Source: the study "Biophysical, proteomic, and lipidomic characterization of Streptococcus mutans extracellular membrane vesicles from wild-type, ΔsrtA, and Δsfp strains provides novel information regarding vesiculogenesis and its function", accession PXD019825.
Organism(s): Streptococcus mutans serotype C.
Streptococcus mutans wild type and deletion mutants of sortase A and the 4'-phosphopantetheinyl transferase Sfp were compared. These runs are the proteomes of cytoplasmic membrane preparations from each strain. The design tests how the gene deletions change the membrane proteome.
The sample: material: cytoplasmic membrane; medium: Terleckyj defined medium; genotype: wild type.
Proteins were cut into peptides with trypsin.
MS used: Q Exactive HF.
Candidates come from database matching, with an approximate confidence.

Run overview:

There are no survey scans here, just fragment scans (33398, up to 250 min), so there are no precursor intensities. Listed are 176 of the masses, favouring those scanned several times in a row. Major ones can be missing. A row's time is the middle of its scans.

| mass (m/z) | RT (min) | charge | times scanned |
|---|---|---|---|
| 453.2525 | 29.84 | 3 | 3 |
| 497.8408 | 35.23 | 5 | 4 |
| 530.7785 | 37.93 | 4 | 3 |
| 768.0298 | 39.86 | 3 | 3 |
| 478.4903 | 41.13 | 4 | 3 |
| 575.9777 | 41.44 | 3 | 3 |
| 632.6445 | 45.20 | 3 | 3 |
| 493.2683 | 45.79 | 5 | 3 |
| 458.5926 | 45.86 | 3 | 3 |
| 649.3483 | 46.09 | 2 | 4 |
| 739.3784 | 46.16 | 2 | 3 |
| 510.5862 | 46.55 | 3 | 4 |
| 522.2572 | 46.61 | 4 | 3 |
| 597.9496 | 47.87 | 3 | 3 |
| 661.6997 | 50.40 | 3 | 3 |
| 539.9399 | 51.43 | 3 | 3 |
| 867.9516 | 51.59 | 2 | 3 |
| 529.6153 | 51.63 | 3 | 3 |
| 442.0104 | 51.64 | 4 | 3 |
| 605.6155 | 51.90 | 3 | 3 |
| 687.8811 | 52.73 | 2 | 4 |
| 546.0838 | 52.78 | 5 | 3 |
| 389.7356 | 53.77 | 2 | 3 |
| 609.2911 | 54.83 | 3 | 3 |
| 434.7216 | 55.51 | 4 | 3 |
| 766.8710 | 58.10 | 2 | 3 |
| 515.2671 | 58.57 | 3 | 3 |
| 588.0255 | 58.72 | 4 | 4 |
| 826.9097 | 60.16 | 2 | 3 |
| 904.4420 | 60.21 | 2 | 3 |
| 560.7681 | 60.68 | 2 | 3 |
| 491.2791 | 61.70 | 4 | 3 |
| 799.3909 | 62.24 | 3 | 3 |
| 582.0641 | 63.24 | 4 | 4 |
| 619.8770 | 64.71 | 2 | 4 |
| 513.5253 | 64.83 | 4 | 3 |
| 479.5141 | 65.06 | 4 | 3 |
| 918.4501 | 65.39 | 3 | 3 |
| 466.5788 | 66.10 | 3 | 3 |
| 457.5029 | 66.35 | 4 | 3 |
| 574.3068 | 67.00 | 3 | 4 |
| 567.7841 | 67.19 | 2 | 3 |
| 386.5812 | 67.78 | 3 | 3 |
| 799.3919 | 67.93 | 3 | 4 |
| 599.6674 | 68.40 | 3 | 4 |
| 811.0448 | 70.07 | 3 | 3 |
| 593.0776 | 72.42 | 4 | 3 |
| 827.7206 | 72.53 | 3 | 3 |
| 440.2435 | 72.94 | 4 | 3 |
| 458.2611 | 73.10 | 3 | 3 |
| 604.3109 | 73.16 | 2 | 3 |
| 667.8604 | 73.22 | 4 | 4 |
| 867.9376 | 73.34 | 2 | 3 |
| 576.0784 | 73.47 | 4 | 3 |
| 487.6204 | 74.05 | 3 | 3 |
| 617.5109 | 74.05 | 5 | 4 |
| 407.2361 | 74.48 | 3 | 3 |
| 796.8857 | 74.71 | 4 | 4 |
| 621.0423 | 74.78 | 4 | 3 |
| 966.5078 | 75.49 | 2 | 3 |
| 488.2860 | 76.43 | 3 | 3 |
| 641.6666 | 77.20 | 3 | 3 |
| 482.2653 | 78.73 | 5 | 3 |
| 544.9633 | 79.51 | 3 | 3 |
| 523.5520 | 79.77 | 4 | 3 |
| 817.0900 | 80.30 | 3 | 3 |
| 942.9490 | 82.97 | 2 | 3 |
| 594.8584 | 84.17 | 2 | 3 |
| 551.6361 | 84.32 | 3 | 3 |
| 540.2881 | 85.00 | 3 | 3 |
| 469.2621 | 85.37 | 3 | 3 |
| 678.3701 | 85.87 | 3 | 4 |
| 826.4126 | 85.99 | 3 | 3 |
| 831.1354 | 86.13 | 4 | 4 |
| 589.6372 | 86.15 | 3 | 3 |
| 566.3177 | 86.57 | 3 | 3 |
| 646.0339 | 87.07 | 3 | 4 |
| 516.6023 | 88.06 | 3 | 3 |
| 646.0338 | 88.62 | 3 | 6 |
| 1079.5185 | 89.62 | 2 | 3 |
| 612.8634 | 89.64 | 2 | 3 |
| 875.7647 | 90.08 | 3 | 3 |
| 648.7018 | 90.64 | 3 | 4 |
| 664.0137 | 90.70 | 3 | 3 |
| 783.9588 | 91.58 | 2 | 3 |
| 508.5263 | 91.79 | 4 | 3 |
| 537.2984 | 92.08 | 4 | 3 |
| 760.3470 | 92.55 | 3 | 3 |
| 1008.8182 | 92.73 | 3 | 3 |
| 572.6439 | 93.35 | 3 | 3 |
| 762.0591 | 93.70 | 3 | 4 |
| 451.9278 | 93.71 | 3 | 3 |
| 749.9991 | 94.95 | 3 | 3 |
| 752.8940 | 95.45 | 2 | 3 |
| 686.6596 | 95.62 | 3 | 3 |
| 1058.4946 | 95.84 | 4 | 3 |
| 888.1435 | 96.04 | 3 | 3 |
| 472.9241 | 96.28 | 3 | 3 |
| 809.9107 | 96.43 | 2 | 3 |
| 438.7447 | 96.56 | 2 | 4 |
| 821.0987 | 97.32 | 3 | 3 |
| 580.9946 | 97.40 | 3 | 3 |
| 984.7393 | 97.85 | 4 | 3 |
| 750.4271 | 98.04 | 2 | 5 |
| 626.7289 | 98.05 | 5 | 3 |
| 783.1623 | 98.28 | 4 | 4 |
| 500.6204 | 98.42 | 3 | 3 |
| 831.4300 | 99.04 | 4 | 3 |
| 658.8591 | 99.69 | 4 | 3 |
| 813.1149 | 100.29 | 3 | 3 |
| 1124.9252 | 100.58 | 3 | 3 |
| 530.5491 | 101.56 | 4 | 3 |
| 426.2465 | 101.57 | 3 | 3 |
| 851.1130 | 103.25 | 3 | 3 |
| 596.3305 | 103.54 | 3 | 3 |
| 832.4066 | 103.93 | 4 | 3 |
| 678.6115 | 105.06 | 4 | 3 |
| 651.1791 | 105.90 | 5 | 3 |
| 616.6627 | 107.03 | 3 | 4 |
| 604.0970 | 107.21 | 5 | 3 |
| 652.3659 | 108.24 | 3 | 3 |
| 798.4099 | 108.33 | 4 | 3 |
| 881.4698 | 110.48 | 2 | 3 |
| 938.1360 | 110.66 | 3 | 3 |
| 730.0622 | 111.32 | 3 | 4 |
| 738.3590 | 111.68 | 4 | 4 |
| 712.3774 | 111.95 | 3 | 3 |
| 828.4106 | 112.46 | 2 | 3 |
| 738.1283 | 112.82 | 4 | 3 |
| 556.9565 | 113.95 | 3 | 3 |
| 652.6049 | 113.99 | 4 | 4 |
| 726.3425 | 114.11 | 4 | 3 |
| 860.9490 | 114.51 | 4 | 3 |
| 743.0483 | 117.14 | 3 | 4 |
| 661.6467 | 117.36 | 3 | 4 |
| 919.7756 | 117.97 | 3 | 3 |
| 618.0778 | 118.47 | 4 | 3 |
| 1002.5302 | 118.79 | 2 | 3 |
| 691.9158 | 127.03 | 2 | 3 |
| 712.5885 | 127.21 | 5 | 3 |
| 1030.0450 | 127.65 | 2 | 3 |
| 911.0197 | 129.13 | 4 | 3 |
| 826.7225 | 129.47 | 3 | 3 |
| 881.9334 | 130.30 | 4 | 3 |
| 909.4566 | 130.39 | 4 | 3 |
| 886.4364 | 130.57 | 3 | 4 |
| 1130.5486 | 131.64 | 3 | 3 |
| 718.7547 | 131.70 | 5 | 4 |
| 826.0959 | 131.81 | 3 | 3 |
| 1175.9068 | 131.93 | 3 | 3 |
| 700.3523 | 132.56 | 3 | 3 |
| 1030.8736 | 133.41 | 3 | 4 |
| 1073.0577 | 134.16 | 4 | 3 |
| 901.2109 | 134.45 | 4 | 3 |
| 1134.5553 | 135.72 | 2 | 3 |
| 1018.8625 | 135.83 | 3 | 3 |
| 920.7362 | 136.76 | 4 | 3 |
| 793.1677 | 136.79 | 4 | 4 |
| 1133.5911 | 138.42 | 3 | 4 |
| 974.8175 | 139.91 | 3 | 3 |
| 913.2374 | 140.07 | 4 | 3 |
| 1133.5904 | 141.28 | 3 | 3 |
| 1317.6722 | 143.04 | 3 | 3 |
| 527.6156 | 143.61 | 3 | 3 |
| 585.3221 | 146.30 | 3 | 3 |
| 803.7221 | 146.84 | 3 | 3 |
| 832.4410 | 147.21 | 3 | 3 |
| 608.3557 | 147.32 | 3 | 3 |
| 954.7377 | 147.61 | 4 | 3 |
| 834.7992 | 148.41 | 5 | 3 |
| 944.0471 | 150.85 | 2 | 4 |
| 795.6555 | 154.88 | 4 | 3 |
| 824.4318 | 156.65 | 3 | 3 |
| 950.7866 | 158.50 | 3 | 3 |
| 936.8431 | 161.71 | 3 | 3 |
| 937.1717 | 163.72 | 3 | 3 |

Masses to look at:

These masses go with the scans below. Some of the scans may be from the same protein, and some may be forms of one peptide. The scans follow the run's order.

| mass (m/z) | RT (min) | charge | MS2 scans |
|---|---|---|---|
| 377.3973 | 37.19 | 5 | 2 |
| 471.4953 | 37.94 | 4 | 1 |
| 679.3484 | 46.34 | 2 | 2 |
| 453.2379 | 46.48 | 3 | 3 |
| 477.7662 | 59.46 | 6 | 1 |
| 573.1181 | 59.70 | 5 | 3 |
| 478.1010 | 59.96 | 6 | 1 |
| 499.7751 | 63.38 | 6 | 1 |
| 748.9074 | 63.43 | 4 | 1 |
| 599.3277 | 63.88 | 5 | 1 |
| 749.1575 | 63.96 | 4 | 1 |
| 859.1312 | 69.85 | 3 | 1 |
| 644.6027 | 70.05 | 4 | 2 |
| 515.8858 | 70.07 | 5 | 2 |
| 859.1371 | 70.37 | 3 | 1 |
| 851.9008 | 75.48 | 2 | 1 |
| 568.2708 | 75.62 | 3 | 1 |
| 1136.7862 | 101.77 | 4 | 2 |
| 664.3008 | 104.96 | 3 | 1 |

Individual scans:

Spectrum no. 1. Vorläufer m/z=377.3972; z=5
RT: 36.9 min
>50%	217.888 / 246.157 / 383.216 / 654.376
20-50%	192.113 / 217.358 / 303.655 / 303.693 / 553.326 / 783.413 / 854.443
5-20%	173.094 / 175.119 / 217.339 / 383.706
Candidates, best first:
1) MASKDFHIVAETGIHAR (high)
From: Phosphocarrier protein HPr (ptsH, P45596)
Assignments: 175.119 [y1], 192.113 [y3 2+], 246.157 [y2], 383.216 [y3], 553.326 [y5], 654.376 [y6], 783.413 [y7], 854.443 [y8]

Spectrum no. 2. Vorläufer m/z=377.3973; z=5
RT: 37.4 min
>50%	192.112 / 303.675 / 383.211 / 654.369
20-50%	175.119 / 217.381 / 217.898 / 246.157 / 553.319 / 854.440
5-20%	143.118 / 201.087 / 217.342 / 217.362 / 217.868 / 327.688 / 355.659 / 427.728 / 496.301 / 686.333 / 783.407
The same precursor as scan 1. Recurring here: scan 1's y1, y2, y3, y3 2+, y5, y6, y7 and y8.
Candidates, best first:
1) MASKDFHIVAETGIHAR (very high)
From: Phosphocarrier protein HPr (ptsH, P45596)
Assignments: 175.119 [y1], 192.112 [y3 2+], 201.087 [int. AE], 246.157 [y2], 327.688 [y6 2+], 383.211 [y3], 427.728 [y8 2+], 496.301 [y4], 553.319 [y5], 654.369 [y6], 783.407 [y7], 854.440 [y8]

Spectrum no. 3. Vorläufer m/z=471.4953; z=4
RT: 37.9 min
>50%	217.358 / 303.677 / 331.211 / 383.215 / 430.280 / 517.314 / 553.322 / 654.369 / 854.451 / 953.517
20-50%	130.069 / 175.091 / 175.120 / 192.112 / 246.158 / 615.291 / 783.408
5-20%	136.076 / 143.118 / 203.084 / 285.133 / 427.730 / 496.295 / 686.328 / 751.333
Same neutral mass as scan 2, at another charge. Recurring here: that scan's y3, y3 2+, y4, y5, y6, y7, y8 and y8 2+.
Candidates, best first:
1) MASKDFHIVAETGIHAR (very high)
From: Phosphocarrier protein HPr (ptsH, P45596)
Assignments: 175.091 [a2], 175.120 [y1], 192.112 [y3 2+], 203.084 [b2], 246.158 [y2], 285.133 [int. FH], 383.215 [y3], 427.730 [y8 2+], 496.295 [y4], 553.322 [y5], 654.369 [y6], 783.408 [y7], 854.451 [y8], 953.517 [y9]

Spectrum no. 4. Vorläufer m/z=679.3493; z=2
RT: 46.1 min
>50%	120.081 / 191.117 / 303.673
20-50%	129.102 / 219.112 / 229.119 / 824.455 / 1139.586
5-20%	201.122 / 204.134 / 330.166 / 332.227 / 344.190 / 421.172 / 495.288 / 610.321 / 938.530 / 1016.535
Candidates, best first:
1) FASDITLDYKGK (high)
From: Phosphocarrier protein HPr (ptsH, P45596)
Assignments: 120.081 [immonium F], 129.102 [y1-H2O], 191.117 [a2], 201.122 [int. DI-CO], 204.134 [y2], 219.112 [b2], 229.119 [int. DI], 330.166 [int. DIT], 332.227 [y3], 421.172 [b4], 495.288 [y4], 610.321 [y5], 824.455 [y7], 1139.586 [y10]

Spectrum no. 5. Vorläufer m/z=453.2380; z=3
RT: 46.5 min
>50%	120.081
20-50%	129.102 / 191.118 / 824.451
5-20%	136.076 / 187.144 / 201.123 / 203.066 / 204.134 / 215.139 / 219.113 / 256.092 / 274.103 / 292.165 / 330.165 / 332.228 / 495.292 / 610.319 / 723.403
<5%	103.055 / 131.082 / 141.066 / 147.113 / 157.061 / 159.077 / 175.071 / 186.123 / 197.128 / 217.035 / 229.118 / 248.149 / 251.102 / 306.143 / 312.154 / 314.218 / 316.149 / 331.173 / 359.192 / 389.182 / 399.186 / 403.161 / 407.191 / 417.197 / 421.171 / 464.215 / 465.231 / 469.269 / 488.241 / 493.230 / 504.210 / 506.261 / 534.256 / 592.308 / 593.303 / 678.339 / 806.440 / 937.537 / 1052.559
Same neutral mass as scan 4, at another charge and at about the same time. Recurring here: that scan's b2, b4, y2, y3, y4, y5 and y7.
Candidates, best first:
1) FASDITLDYKGK (very high)
From: Phosphocarrier protein HPr (ptsH, P45596)
Assignments: 120.081 [immonium F], 129.102 [y1-H2O], 131.082 [int. AS-CO], 136.076 [immonium Y], 141.066 [int. AS-H2O], 147.113 [y1], 159.077 [int. AS], 175.071 [int. SD-CO], 186.123 [y2-H2O], 187.144 [int. IT-CO], 191.118 [a2], 197.128 [int. IT-H2O], 201.123 [int. DI-CO], 203.066 [int. SD], 204.134 [y2], 215.139 [int. IT], 219.113 [b2], 229.118 [int. DI], 248.149 [y4 2+], 256.092 [int. ASD-H2O], 274.103 [int. ASD], 292.165 [int. YK], 306.143 [b3], 312.154 [int. DIT-H2O], 314.218 [y3-H2O], 316.149 [int. SDI], 330.165 [int. DIT], 332.228 [y3], 403.161 [b4-H2O], 407.191 [int. DYK], 417.197 [int. SDIT], 421.171 [b4], 464.215 [int. DYKG], 469.269 [y8 2+], 493.230 [int. TLDY], 495.292 [y4], 506.261 [a5], 534.256 [b5], 592.308 [y5-H2O], 610.319 [y5], 723.403 [y6], 806.440 [y7-H2O], 824.451 [y7], 937.537 [y8], 1052.559 [y9]

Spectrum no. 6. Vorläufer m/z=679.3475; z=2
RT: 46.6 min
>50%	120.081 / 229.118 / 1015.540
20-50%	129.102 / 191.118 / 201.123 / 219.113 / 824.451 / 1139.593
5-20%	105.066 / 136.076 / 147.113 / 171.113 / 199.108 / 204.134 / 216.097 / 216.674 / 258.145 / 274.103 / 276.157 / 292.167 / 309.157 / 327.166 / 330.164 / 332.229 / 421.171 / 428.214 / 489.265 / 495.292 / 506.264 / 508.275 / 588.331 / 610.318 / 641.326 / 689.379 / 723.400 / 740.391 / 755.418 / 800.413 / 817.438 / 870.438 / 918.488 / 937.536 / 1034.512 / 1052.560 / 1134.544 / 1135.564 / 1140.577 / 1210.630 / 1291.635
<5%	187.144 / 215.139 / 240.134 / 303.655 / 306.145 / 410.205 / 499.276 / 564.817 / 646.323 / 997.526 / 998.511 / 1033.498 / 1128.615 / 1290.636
Same precursor as scan 4. Shared peaks include scan 4's b2, b4, y2, y3, y4, y5, y7 and y10.
Candidates, best first:
1) FASDITLDYKGK (high)
From: Phosphocarrier protein HPr (ptsH, P45596)
Assignments: 120.081 [immonium F], 129.102 [y1-H2O], 136.076 [immonium Y], 147.113 [y1], 191.118 [a2], 204.134 [y2], 219.113 [b2], 274.103 [int. ASD], 306.145 [b3], 330.164 [int. DIT], 332.229 [y3], 421.171 [b4], 495.292 [y4], 610.318 [y5], 723.400 [y6], 824.451 [y7], 937.536 [y8], 1052.560 [y9], 1139.593 [y10], 1210.630 [y11]
Probable co-eluting peptide: VEIPTQTVNVEK (2+), giving 229.118 [b2], 276.157 [y2], 489.265 [y4], 588.331 [y5], 689.379 [y6], 817.438 [y7], 918.488 [y8], 1015.540 [y9]

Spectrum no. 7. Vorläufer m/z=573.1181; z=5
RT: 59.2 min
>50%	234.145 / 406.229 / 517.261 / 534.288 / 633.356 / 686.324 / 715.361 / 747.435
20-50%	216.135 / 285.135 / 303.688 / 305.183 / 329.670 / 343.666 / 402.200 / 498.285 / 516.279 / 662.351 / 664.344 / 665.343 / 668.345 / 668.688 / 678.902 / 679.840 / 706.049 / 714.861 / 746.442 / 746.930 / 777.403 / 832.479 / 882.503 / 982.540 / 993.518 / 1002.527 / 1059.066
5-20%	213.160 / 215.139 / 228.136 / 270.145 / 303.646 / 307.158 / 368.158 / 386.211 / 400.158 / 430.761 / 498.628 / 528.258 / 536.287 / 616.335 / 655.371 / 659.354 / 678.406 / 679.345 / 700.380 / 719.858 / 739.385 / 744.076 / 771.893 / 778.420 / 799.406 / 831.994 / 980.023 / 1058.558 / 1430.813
Candidates, best first:
1) ASKDFHIVAETGIHARPATLLVQTASK (very high)
From: Phosphocarrier protein HPr (ptsH, P45596)
Assignments: 213.160 [int. IV], 215.139 [int. TL], 216.135 [y2-H2O], 228.136 [int. VQ], 234.145 [y2], 270.145 [b3-NH3], 285.135 [int. FH], 305.183 [y3], 343.666 [b6 2+], 402.200 [b4], 406.229 [y4], 498.285 [y14 3+], 516.279 [y5-H2O], 517.261 [y5-NH3], 528.258 [int. KDFH], 534.288 [y5], 616.335 [y6-NH3], 633.356 [y6], 655.371 [y19 3+], 668.345 [b19 3+], 678.406 [y13 2+], 678.902 [y13 2+ iso1], 686.324 [b6], 706.049 [b20 3+], 746.442 [y7], 746.930 [y14 2+], 747.435 [y14 2+ iso1], 799.406 [b7], 831.994 [y16 2+], 882.503 [y17 2+], 982.540 [y19 2+], 993.518 [b19-NH3 2+], 1058.558 [b20 2+], 1059.066 [b20 2+ iso1]

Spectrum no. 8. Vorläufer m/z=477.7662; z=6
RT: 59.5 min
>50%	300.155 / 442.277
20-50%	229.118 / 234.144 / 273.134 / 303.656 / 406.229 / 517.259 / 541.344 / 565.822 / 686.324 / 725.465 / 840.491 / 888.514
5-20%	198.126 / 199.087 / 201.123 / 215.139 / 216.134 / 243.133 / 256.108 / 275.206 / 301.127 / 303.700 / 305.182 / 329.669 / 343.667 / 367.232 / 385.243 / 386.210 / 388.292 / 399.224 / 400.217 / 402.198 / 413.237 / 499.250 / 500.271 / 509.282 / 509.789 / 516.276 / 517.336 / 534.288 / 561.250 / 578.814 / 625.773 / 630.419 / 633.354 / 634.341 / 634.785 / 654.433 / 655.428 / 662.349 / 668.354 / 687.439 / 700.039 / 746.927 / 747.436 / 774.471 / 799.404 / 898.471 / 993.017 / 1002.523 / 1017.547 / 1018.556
The same neutral mass as scan 7, in a different charge state and at about the same time. Shared peaks include scan 7's b7, b19 3+, y2, y3, y4, y5, y6 and y14 2+.
Candidates, best first:
1) ASKDFHIVAETGIHARPATLLVQTASK (high)
From: Phosphocarrier protein HPr (ptsH, P45596)
Assignments: 216.134 [y2-H2O], 234.144 [y2], 300.155 [int. VAE], 305.182 [y3], 343.667 [b6 2+], 400.217 [int. VQTA], 402.198 [b4], 406.229 [y4], 413.237 [int. IVAE], 516.276 [y5-H2O], 517.259 [y5-NH3], 534.288 [y5], 633.354 [y6], 668.354 [b19 3+], 686.324 [b6], 746.927 [y14 2+], 747.436 [y14 2+ iso1], 799.404 [b7], 898.471 [b8], 993.017 [b19-H2O 2+]

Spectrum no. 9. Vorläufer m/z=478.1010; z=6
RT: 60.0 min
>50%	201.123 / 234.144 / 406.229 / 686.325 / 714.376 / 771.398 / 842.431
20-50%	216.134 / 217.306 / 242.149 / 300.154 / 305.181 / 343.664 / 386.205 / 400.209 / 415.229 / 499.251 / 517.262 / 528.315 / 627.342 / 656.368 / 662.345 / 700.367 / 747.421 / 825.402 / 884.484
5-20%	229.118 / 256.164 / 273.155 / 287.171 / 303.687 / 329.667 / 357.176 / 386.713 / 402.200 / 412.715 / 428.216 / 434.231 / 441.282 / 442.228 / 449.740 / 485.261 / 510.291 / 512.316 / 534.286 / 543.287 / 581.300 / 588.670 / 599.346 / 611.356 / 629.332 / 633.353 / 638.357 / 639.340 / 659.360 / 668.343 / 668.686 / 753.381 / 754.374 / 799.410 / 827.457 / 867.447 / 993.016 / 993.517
Candidates, best first:
1) ASKDFHIVAETGIHARPATLLVQTASK picked at isotope +2 (very high)
From: Phosphocarrier protein HPr (ptsH, P45596)
Assignments: 216.134 [y2-H2O], 234.144 [y2], 287.171 [b3], 300.154 [int. VAE], 305.181 [y3], 343.664 [b6 2+], 400.209 [b7 2+], 402.200 [b4], 406.229 [y4], 449.740 [b8 2+], 485.261 [b9 2+], 517.262 [y5-NH3], 534.286 [y5], 588.670 [y17 3+], 633.353 [y6], 668.343 [b19 3+], 686.325 [b6], 799.410 [b7], 867.447 [b16 2+], 993.016 [b19-H2O 2+], 993.517 [b19-NH3 2+]

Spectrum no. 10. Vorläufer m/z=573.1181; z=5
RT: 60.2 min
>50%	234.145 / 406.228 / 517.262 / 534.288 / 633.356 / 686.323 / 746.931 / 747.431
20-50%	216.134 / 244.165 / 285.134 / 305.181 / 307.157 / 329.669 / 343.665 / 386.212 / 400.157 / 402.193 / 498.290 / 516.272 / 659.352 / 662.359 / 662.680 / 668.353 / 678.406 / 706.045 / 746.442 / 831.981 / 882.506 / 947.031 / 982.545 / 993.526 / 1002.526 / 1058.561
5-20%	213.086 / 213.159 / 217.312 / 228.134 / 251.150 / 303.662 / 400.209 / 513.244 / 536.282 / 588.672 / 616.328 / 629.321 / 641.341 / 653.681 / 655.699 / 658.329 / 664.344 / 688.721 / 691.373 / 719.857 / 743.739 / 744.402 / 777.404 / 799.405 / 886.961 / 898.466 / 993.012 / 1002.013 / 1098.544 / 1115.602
Same precursor as scan 7. The peaks in common include that scan's y6, y7, y13 2+, y14 2+, y14 3+, y16 2+, y17 2+ and y19 2+.
Candidates, best first:
1) ASKDFHIVAETGIHARPATLLVQTASK (very high)
From: Phosphocarrier protein HPr (ptsH, P45596)
Assignments: 213.159 [int. IV], 216.134 [y2-H2O], 228.134 [int. VQ], 234.145 [y2], 251.150 [int. HI], 285.134 [int. FH], 305.181 [y3], 343.665 [b6 2+], 400.157 [int. DFH], 400.209 [b7 2+], 402.193 [b4], 406.228 [y4], 498.290 [y14 3+], 513.244 [int. DFHI], 516.272 [y5-H2O], 517.262 [y5-NH3], 534.288 [y5], 588.672 [y17 3+], 616.328 [y6-NH3], 633.356 [y6], 658.329 [a6], 668.353 [b19 3+], 678.406 [y13 2+], 686.323 [b6], 706.045 [b20 3+], 743.739 [b21 3+], 746.442 [y7], 746.931 [y14 2+], 747.431 [y14 2+ iso1], 799.405 [b7], 831.981 [y16 2+], 882.506 [y17 2+], 898.466 [b8], 947.031 [y18 2+], 982.545 [y19 2+], 993.012 [b19-H2O 2+], 1002.013 [b19 2+], 1058.561 [b20 2+], 1098.544 [b10]

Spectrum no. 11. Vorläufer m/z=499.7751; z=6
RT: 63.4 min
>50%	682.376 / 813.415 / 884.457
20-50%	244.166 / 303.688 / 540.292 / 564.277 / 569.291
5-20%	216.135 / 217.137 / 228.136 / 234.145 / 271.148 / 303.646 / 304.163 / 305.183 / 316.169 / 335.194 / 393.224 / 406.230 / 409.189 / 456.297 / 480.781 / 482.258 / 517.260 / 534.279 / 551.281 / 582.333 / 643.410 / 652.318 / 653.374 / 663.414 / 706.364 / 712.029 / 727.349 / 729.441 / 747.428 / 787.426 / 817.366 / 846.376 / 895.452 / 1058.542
Candidates, best first:
1) MASKDFHIVAETGIHARPATLLVQTASK picked at isotope +1 (high)
From: Phosphocarrier protein HPr (ptsH, P45596)
Assignments: 216.135 [y2-H2O], 234.145 [y2], 305.183 [y3], 406.230 [y4], 409.189 [b7 2+], 480.781 [y9 2+], 517.260 [y5-NH3], 534.279 [y5], 712.029 [b20 3+], 787.426 [b22 3+], 817.366 [b7], 1058.542 [b20-H2O 2+]

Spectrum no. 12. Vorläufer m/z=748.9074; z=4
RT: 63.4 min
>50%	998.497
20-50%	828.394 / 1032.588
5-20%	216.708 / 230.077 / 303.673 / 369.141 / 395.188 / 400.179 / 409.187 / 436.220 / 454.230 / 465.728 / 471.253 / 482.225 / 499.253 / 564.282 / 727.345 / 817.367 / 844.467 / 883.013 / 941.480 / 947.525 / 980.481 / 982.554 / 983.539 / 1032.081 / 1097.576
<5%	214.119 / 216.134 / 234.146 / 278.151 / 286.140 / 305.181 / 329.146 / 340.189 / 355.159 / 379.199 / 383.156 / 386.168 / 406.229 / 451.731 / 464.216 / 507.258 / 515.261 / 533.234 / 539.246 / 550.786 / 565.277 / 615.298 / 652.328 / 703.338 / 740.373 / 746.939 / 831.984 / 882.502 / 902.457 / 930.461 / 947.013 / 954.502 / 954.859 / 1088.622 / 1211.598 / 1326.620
Relative to scan 7, the neutral mass is about 131.05 Da heavier. Recurring here: that scan's y2, y3, y4, y14 2+, y16 2+, y17 2+ and y19 2+. Moved by the same mass, divided by the ion's charge: scan 7's b4 to 533.234 (b5 here), b6 to 817.367 (b7 here), b6 2+ to 409.187 (b7 2+ here), b7 to 930.461 (b8 here).
Candidates, best first:
1) MASKDFHIVAETGIHARPATLLVQTASK (high)
From: Phosphocarrier protein HPr (ptsH, P45596)
Assignments: 216.134 [y2-H2O], 234.146 [y2], 305.181 [y3], 400.179 [b7-H2O 2+], 406.229 [y4], 409.187 [b7 2+], 465.728 [b8 2+], 515.261 [b9 2+], 533.234 [b5], 550.786 [b10 2+], 615.298 [b11 2+], 746.939 [y14 2+], 817.367 [b7], 831.984 [y16 2+], 882.502 [y17 2+], 902.457 [a8], 930.461 [b8], 947.013 [y18 2+], 982.554 [y19 2+], 1032.081 [y20 2+], 1032.588 [y20 2+ iso1], 1088.622 [y21 2+], 1211.598 [b11-H2O]
Probable co-eluting peptide: GLDNVGLTYGAGTMK (2+), giving 278.151 [y2], 286.140 [b3], 379.199 [y3], 436.220 [y4], 499.253 [b5], 507.258 [y5], 564.282 [y6], 727.345 [y7], 828.394 [y8], 941.480 [y9], 998.497 [y10]

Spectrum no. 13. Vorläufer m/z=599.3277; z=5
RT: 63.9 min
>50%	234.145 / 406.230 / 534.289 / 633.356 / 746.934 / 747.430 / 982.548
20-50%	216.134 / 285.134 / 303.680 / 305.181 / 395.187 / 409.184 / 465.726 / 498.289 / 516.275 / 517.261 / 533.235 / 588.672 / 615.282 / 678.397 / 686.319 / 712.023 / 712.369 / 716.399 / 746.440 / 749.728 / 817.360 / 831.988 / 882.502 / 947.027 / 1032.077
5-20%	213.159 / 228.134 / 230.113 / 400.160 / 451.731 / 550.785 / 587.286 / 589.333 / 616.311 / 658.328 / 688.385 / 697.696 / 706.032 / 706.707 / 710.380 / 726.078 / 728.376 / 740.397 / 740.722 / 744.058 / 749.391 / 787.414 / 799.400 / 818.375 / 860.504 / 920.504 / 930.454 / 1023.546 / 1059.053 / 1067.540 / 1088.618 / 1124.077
The same neutral mass as scan 12, in a different charge state and at about the same time. The peaks in common include scan 12's y4, y14 2+, y16 2+, y17 2+, y18 2+, y19 2+, y20 2+ and y21 2+.
Candidates, best first:
1) MASKDFHIVAETGIHARPATLLVQTASK (very high)
From: Phosphocarrier protein HPr (ptsH, P45596)
Assignments: 213.159 [int. IV], 216.134 [y2-H2O], 228.134 [int. VQ], 230.113 [int. QT], 234.145 [y2], 285.134 [int. FH], 305.181 [y3], 400.160 [int. DFH], 406.230 [y4], 409.184 [b7 2+], 465.726 [b8 2+], 498.289 [y14 3+], 516.275 [y5-H2O], 517.261 [y5-NH3], 533.235 [b5], 534.289 [y5], 550.785 [b10 2+], 588.672 [y17 3+], 633.356 [y6], 678.397 [y13 2+], 688.385 [y20 3+], 712.023 [b20 3+], 726.078 [y21 3+], 746.440 [y7], 746.934 [y14 2+], 747.430 [y14 2+ iso1], 749.728 [b21 3+], 787.414 [b22 3+], 817.360 [b7], 831.988 [y16 2+], 882.502 [y17 2+], 920.504 [b26 3+], 930.454 [b8], 947.027 [y18 2+], 982.548 [y19 2+], 1032.077 [y20 2+], 1059.053 [b20-NH3 2+], 1067.540 [b20 2+], 1088.618 [y21 2+], 1124.077 [b21 2+]

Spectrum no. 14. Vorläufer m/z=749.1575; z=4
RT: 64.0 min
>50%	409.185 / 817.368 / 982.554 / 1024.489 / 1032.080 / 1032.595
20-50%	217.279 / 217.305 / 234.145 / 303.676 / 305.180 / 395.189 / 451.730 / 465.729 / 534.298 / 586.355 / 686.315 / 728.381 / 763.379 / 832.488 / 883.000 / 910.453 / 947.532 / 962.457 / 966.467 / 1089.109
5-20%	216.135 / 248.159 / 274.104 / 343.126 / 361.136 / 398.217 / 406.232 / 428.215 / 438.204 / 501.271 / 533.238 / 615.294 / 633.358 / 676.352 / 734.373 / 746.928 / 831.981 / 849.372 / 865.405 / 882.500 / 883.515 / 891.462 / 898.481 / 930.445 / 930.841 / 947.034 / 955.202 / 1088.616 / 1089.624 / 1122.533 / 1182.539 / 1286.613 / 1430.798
Candidates, best first:
1) MASKDFHIVAETGIHARPATLLVQTASK picked at isotope +1 (very high)
From: Phosphocarrier protein HPr (ptsH, P45596)
Assignments: 216.135 [y2-H2O], 234.145 [y2], 305.180 [y3], 398.217 [int. FHI], 406.232 [y4], 409.185 [b7 2+], 465.729 [b8 2+], 533.238 [b5], 534.298 [y5], 615.294 [b11 2+], 633.358 [y6], 746.928 [y14 2+], 817.368 [b7], 831.981 [y16 2+], 832.488 [y16 2+ iso1], 882.500 [y17 2+], 883.000 [y17 2+ iso1], 930.445 [b8], 930.841 [y26 3+], 947.034 [y18 2+], 947.532 [y18 2+ iso1], 982.554 [y19 2+], 1032.080 [y20 2+], 1088.616 [y21 2+], 1089.109 [y21 2+ iso1]

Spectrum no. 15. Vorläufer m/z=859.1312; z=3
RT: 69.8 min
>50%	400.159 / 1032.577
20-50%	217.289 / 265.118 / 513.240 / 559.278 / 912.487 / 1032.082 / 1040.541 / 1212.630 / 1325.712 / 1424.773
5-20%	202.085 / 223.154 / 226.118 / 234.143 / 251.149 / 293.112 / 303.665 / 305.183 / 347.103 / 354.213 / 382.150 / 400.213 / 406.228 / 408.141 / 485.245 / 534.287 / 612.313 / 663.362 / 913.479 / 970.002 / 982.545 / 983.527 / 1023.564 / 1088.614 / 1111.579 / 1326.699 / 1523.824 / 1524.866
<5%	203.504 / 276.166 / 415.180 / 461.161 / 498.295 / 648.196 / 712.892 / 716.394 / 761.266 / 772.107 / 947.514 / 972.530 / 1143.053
Relative to scan 8, this peptide measures about 286.18 Da lighter. Recurring here: scan 8's y2, y3, y4 and y5.
Candidates, best first:
1) DFHIVAETGIHARPATLLVQTASK (high)
From: Phosphocarrier protein HPr (ptsH, P45596)
Assignments: 234.143 [y2], 305.183 [y3], 382.150 [b3-H2O], 400.159 [b3], 406.228 [y4], 485.245 [a4], 513.240 [b4], 534.287 [y5], 612.313 [b5], 982.545 [y19 2+], 1023.564 [y20-NH3 2+], 1032.082 [y20 2+], 1032.577 [y20 2+ iso1], 1088.614 [y21 2+]
Probable co-eluting peptide: YEDC(+57.02)ADADLVVITAGAPQKPGETR (3+), giving 276.166 [y2], 293.112 [b2], 408.141 [b3], 559.278 [y5], 912.487 [y8], 983.527 [y9], 1040.541 [y10], 1111.579 [y11], 1212.630 [y12], 1325.712 [y13], 1424.773 [y14]

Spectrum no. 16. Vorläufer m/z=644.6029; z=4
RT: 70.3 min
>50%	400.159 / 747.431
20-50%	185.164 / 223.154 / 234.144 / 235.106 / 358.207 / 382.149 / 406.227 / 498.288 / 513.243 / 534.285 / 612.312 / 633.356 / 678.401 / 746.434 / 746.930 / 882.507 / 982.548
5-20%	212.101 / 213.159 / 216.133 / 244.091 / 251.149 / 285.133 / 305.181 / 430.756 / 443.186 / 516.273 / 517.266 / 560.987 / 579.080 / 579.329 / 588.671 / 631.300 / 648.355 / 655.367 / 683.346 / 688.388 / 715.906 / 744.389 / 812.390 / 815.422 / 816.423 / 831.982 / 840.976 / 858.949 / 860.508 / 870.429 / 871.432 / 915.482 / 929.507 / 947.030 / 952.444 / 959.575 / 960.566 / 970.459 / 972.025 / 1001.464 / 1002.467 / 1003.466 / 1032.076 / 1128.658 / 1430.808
Same neutral mass as scan 15, at another charge and at about the same time. Shared peaks include scan 15's b4, b5, y2, y3, y4, y5, y19 2+ and y20 2+.
Candidates, best first:
1) DFHIVAETGIHARPATLLVQTASK (very high)
From: Phosphocarrier protein HPr (ptsH, P45596)
Assignments: 185.164 [int. IV-CO], 213.159 [int. IV], 216.133 [y2-H2O], 223.154 [int. HI-CO], 234.144 [y2], 235.106 [a2], 251.149 [int. HI], 285.133 [int. FH], 305.181 [y3], 382.149 [b3-H2O], 400.159 [b3], 406.227 [y4], 498.288 [y14 3+], 513.243 [b4], 516.273 [y5-H2O], 534.285 [y5], 579.080 [y22 4+], 579.329 [y22 4+ iso1], 588.671 [y17 3+], 612.312 [b5], 633.356 [y6], 648.355 [b18 3+], 655.367 [y19 3+], 678.401 [y13 2+], 683.346 [b6], 688.388 [y20 3+], 746.434 [y7], 746.930 [y14 2+], 747.431 [y14 2+ iso1], 812.390 [b7], 831.982 [y16 2+], 882.507 [y17 2+], 915.482 [b17 2+], 947.030 [y18 2+], 952.444 [b9-H2O], 960.566 [y9], 970.459 [b9], 972.025 [b18 2+], 982.548 [y19 2+], 1032.076 [y20 2+], 1128.658 [y11]

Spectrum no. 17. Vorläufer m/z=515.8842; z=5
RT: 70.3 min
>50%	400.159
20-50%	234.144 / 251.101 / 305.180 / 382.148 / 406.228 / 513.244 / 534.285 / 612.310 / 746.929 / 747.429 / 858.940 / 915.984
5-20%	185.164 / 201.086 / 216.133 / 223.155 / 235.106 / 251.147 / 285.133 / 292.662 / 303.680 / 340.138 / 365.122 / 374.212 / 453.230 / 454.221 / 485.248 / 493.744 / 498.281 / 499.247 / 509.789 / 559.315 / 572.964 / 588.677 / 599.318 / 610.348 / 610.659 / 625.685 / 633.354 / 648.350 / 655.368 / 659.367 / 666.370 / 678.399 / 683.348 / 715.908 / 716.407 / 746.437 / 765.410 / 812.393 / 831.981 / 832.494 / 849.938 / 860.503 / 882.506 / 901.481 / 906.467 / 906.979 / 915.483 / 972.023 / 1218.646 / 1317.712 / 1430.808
Same neutral mass as scan 16, at another charge and at about the same time. Recurring here: that scan's y6, y7, y13 2+, y14 2+, y16 2+, y17 2+, y17 3+ and y19 3+.
Candidates, best first:
1) DFHIVAETGIHARPATLLVQTASK (very high)
From: Phosphocarrier protein HPr (ptsH, P45596)
Assignments: 201.086 [int. AE], 216.133 [y2-H2O], 223.155 [int. HI-CO], 234.144 [y2], 235.106 [a2], 251.147 [int. HI], 285.133 [int. FH], 305.180 [y3], 382.148 [b3-H2O], 400.159 [b3], 406.228 [y4], 485.248 [a4], 513.244 [b4], 534.285 [y5], 572.964 [b16 3+], 588.677 [y17 3+], 610.659 [b17 3+], 612.310 [b5], 633.354 [y6], 648.350 [b18 3+], 655.368 [y19 3+], 678.399 [y13 2+], 683.348 [b6], 746.437 [y7], 746.929 [y14 2+], 747.429 [y14 2+ iso1], 812.393 [b7], 831.981 [y16 2+], 849.938 [b16-H2O 2+], 858.940 [b16 2+], 882.506 [y17 2+], 915.483 [b17 2+], 915.984 [b17 2+ iso1], 972.023 [b18 2+]

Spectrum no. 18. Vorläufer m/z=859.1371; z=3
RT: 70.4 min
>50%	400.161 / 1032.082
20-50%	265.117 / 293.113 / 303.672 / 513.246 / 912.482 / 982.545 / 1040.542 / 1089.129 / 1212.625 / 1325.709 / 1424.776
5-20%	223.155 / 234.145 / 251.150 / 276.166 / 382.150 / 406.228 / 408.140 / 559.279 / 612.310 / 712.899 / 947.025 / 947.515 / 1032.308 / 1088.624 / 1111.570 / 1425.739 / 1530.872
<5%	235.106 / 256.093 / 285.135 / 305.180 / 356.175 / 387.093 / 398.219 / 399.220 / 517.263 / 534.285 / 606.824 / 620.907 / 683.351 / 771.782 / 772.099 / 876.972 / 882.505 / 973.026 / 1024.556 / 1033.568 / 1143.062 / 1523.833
Same neutral mass as scan 17, in a different charge state and at about the same time. The peaks in common include scan 17's b4, b5, b6, y2, y3, y4, y5 and y17 2+.
Candidates, best first:
1) DFHIVAETGIHARPATLLVQTASK (high)
From: Phosphocarrier protein HPr (ptsH, P45596)
Assignments: 223.155 [int. HI-CO], 234.145 [y2], 235.106 [a2], 251.150 [int. HI], 285.135 [int. FH], 305.180 [y3], 382.150 [b3-H2O], 398.219 [int. FHI], 400.161 [b3], 406.228 [y4], 513.246 [b4], 517.263 [y5-NH3], 534.285 [y5], 612.310 [b5], 683.351 [b6], 882.505 [y17 2+], 947.025 [y18 2+], 982.545 [y19 2+], 1032.082 [y20 2+], 1088.624 [y21 2+], 1089.129 [y21 2+ iso1]

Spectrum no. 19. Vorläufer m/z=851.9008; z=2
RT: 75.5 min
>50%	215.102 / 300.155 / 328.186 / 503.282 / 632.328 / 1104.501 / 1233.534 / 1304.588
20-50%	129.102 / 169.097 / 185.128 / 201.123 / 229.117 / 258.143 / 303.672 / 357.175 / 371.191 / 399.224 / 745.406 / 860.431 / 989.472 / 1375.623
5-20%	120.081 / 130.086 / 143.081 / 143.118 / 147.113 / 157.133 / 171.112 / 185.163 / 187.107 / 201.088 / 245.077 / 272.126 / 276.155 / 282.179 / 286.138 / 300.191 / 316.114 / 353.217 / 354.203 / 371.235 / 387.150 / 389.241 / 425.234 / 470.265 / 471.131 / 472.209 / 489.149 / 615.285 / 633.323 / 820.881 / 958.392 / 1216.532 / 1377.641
Candidates, best first:
1) VDLAAEDEDIENLEK (very high)
From: Flavodoxin (IGS65_001860, A0AAX1K3W4)
Assignments: 129.102 [y1-H2O], 130.086 [y1-NH3], 143.081 [int. AA], 147.113 [y1], 157.133 [int. LA-CO], 185.128 [int. LA], 187.107 [a2], 201.088 [int. AE], 201.123 [int. DL-CO], 215.102 [b2], 229.117 [int. DL], 245.077 [int. ED], 258.143 [y2-H2O], 276.155 [y2], 300.155 [int. DLA], 300.191 [a3], 316.114 [int. AED], 328.186 [b3], 357.175 [int. IEN], 371.191 [int. DLAA], 371.235 [y3-H2O], 387.150 [int. AAED], 389.241 [y3], 399.224 [b4], 470.265 [b5], 489.149 [int. EDED], 503.282 [y4], 632.328 [y5], 745.406 [y6], 860.431 [y7], 958.392 [b9], 989.472 [y8], 1104.501 [y9], 1216.532 [y10-NH3], 1233.534 [y10], 1304.588 [y11], 1375.623 [y12]

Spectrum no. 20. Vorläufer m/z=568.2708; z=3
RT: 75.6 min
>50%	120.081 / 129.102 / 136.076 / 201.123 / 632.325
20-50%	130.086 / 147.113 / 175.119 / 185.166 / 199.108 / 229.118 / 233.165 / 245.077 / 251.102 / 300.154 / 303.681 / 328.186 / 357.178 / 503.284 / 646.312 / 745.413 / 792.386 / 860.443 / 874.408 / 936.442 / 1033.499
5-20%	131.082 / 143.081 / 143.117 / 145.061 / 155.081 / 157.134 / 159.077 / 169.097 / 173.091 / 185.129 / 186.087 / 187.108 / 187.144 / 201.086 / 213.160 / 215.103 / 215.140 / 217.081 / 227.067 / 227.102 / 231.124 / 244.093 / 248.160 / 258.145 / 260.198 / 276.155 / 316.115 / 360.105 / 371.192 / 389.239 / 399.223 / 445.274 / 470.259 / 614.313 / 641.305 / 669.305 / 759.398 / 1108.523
The same neutral mass as scan 19, at another charge and at about the same time. The peaks in common include scan 19's b5, y1, y2, y3, y4, y5, y6 and y7.
Candidates, best first:
1) VDLAAEDEDIENLEK (very high)
From: Flavodoxin (IGS65_001860, A0AAX1K3W4)
Assignments: 129.102 [y1-H2O], 130.086 [y1-NH3], 147.113 [y1], 187.108 [a2], 215.103 [b2], 258.145 [y2-H2O], 276.155 [y2], 300.154 [int. DLA], 316.115 [int. AED], 328.186 [b3], 357.178 [int. IEN], 360.105 [int. DED], 371.192 [int. DLAA], 389.239 [y3], 399.223 [b4], 470.259 [b5], 503.284 [y4], 614.313 [y5-H2O], 632.325 [y5], 745.413 [y6], 860.443 [y7]

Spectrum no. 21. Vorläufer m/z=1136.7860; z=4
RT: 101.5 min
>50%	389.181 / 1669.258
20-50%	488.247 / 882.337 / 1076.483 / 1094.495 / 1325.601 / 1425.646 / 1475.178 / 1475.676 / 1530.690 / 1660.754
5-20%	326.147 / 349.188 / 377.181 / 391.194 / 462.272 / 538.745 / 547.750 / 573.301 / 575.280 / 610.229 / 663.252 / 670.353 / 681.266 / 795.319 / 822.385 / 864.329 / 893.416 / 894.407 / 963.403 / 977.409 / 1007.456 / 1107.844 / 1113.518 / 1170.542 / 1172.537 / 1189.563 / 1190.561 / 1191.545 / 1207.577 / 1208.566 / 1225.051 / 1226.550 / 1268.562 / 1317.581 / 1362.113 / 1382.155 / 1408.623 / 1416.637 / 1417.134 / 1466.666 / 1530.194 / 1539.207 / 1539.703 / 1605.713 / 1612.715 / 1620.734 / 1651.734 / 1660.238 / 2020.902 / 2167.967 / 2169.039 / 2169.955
Candidates, best first: no confident match

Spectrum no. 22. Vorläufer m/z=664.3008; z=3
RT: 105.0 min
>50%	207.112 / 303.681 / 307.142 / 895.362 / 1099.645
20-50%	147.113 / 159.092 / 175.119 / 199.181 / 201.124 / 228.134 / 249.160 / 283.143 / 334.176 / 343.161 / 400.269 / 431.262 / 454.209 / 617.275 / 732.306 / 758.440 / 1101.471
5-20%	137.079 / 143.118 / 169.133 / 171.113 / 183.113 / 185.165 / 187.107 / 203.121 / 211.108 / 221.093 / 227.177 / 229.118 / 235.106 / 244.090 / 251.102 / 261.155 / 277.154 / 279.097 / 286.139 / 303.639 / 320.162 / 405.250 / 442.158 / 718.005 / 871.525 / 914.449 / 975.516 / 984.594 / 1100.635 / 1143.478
Candidates, best first:
1) IYGVVGSGDTFYDYFC(+57.02)K (very high)
From: Flavodoxin (IGS65_001860, A0AAX1K3W4)
Assignments: 147.113 [y1], 249.160 [a2], 277.154 [b2], 307.142 [y2], 320.162 [int. YGV], 334.176 [b3], 442.158 [int. YDY], 454.209 [y3], 617.275 [y4], 732.306 [y5], 895.362 [y6], 1143.478 [y8]

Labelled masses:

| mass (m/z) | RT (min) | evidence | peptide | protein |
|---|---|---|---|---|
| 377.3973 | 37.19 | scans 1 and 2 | MASKDFHIVAETGIHAR | ptsH |
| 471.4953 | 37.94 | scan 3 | MASKDFHIVAETGIHAR | ptsH |
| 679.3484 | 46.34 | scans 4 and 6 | FASDITLDYKGK | ptsH |
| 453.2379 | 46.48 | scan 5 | FASDITLDYKGK | ptsH |
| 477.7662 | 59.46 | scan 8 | ASKDFHIVAETGIHARPATLLVQTASK | ptsH |
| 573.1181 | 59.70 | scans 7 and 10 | ASKDFHIVAETGIHARPATLLVQTASK | ptsH |
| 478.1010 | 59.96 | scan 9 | ASKDFHIVAETGIHARPATLLVQTASK picked at isotope +2 | ptsH |
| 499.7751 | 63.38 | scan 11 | MASKDFHIVAETGIHARPATLLVQTASK picked at isotope +1 | ptsH |
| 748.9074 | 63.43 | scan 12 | MASKDFHIVAETGIHARPATLLVQTASK | ptsH |
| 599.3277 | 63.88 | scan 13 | MASKDFHIVAETGIHARPATLLVQTASK | ptsH |
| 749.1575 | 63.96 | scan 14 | MASKDFHIVAETGIHARPATLLVQTASK picked at isotope +1 | ptsH |
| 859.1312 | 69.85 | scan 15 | DFHIVAETGIHARPATLLVQTASK | ptsH |
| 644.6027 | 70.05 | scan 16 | DFHIVAETGIHARPATLLVQTASK | ptsH |
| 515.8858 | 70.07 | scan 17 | DFHIVAETGIHARPATLLVQTASK | ptsH |
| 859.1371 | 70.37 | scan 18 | DFHIVAETGIHARPATLLVQTASK | ptsH |
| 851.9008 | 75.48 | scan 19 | VDLAAEDEDIENLEK | Flavodoxin (A0AAX1K3W4) |
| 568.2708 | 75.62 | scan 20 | VDLAAEDEDIENLEK | Flavodoxin (A0AAX1K3W4) |
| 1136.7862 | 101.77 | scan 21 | unassigned | - |
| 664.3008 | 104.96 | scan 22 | IYGVVGSGDTFYDYFC(+57.02)K | Flavodoxin (A0AAX1K3W4) |

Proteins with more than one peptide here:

- Scans 1, 2, 3, 4, 5, 6, 7, 8, 9, 10, 11, 12, 13, 14, 15, 16, 17 and 18: 5 peptides of Phosphocarrier protein HPr (ptsH, P45596). These scans cover residues 1-40 of its 87 residues.
- Scans 19, 20 and 22: 2 peptides of Flavodoxin (IGS65_001860, A0AAX1K3W4). These scans cover residues 84-100 and 123-137 of its 147 residues.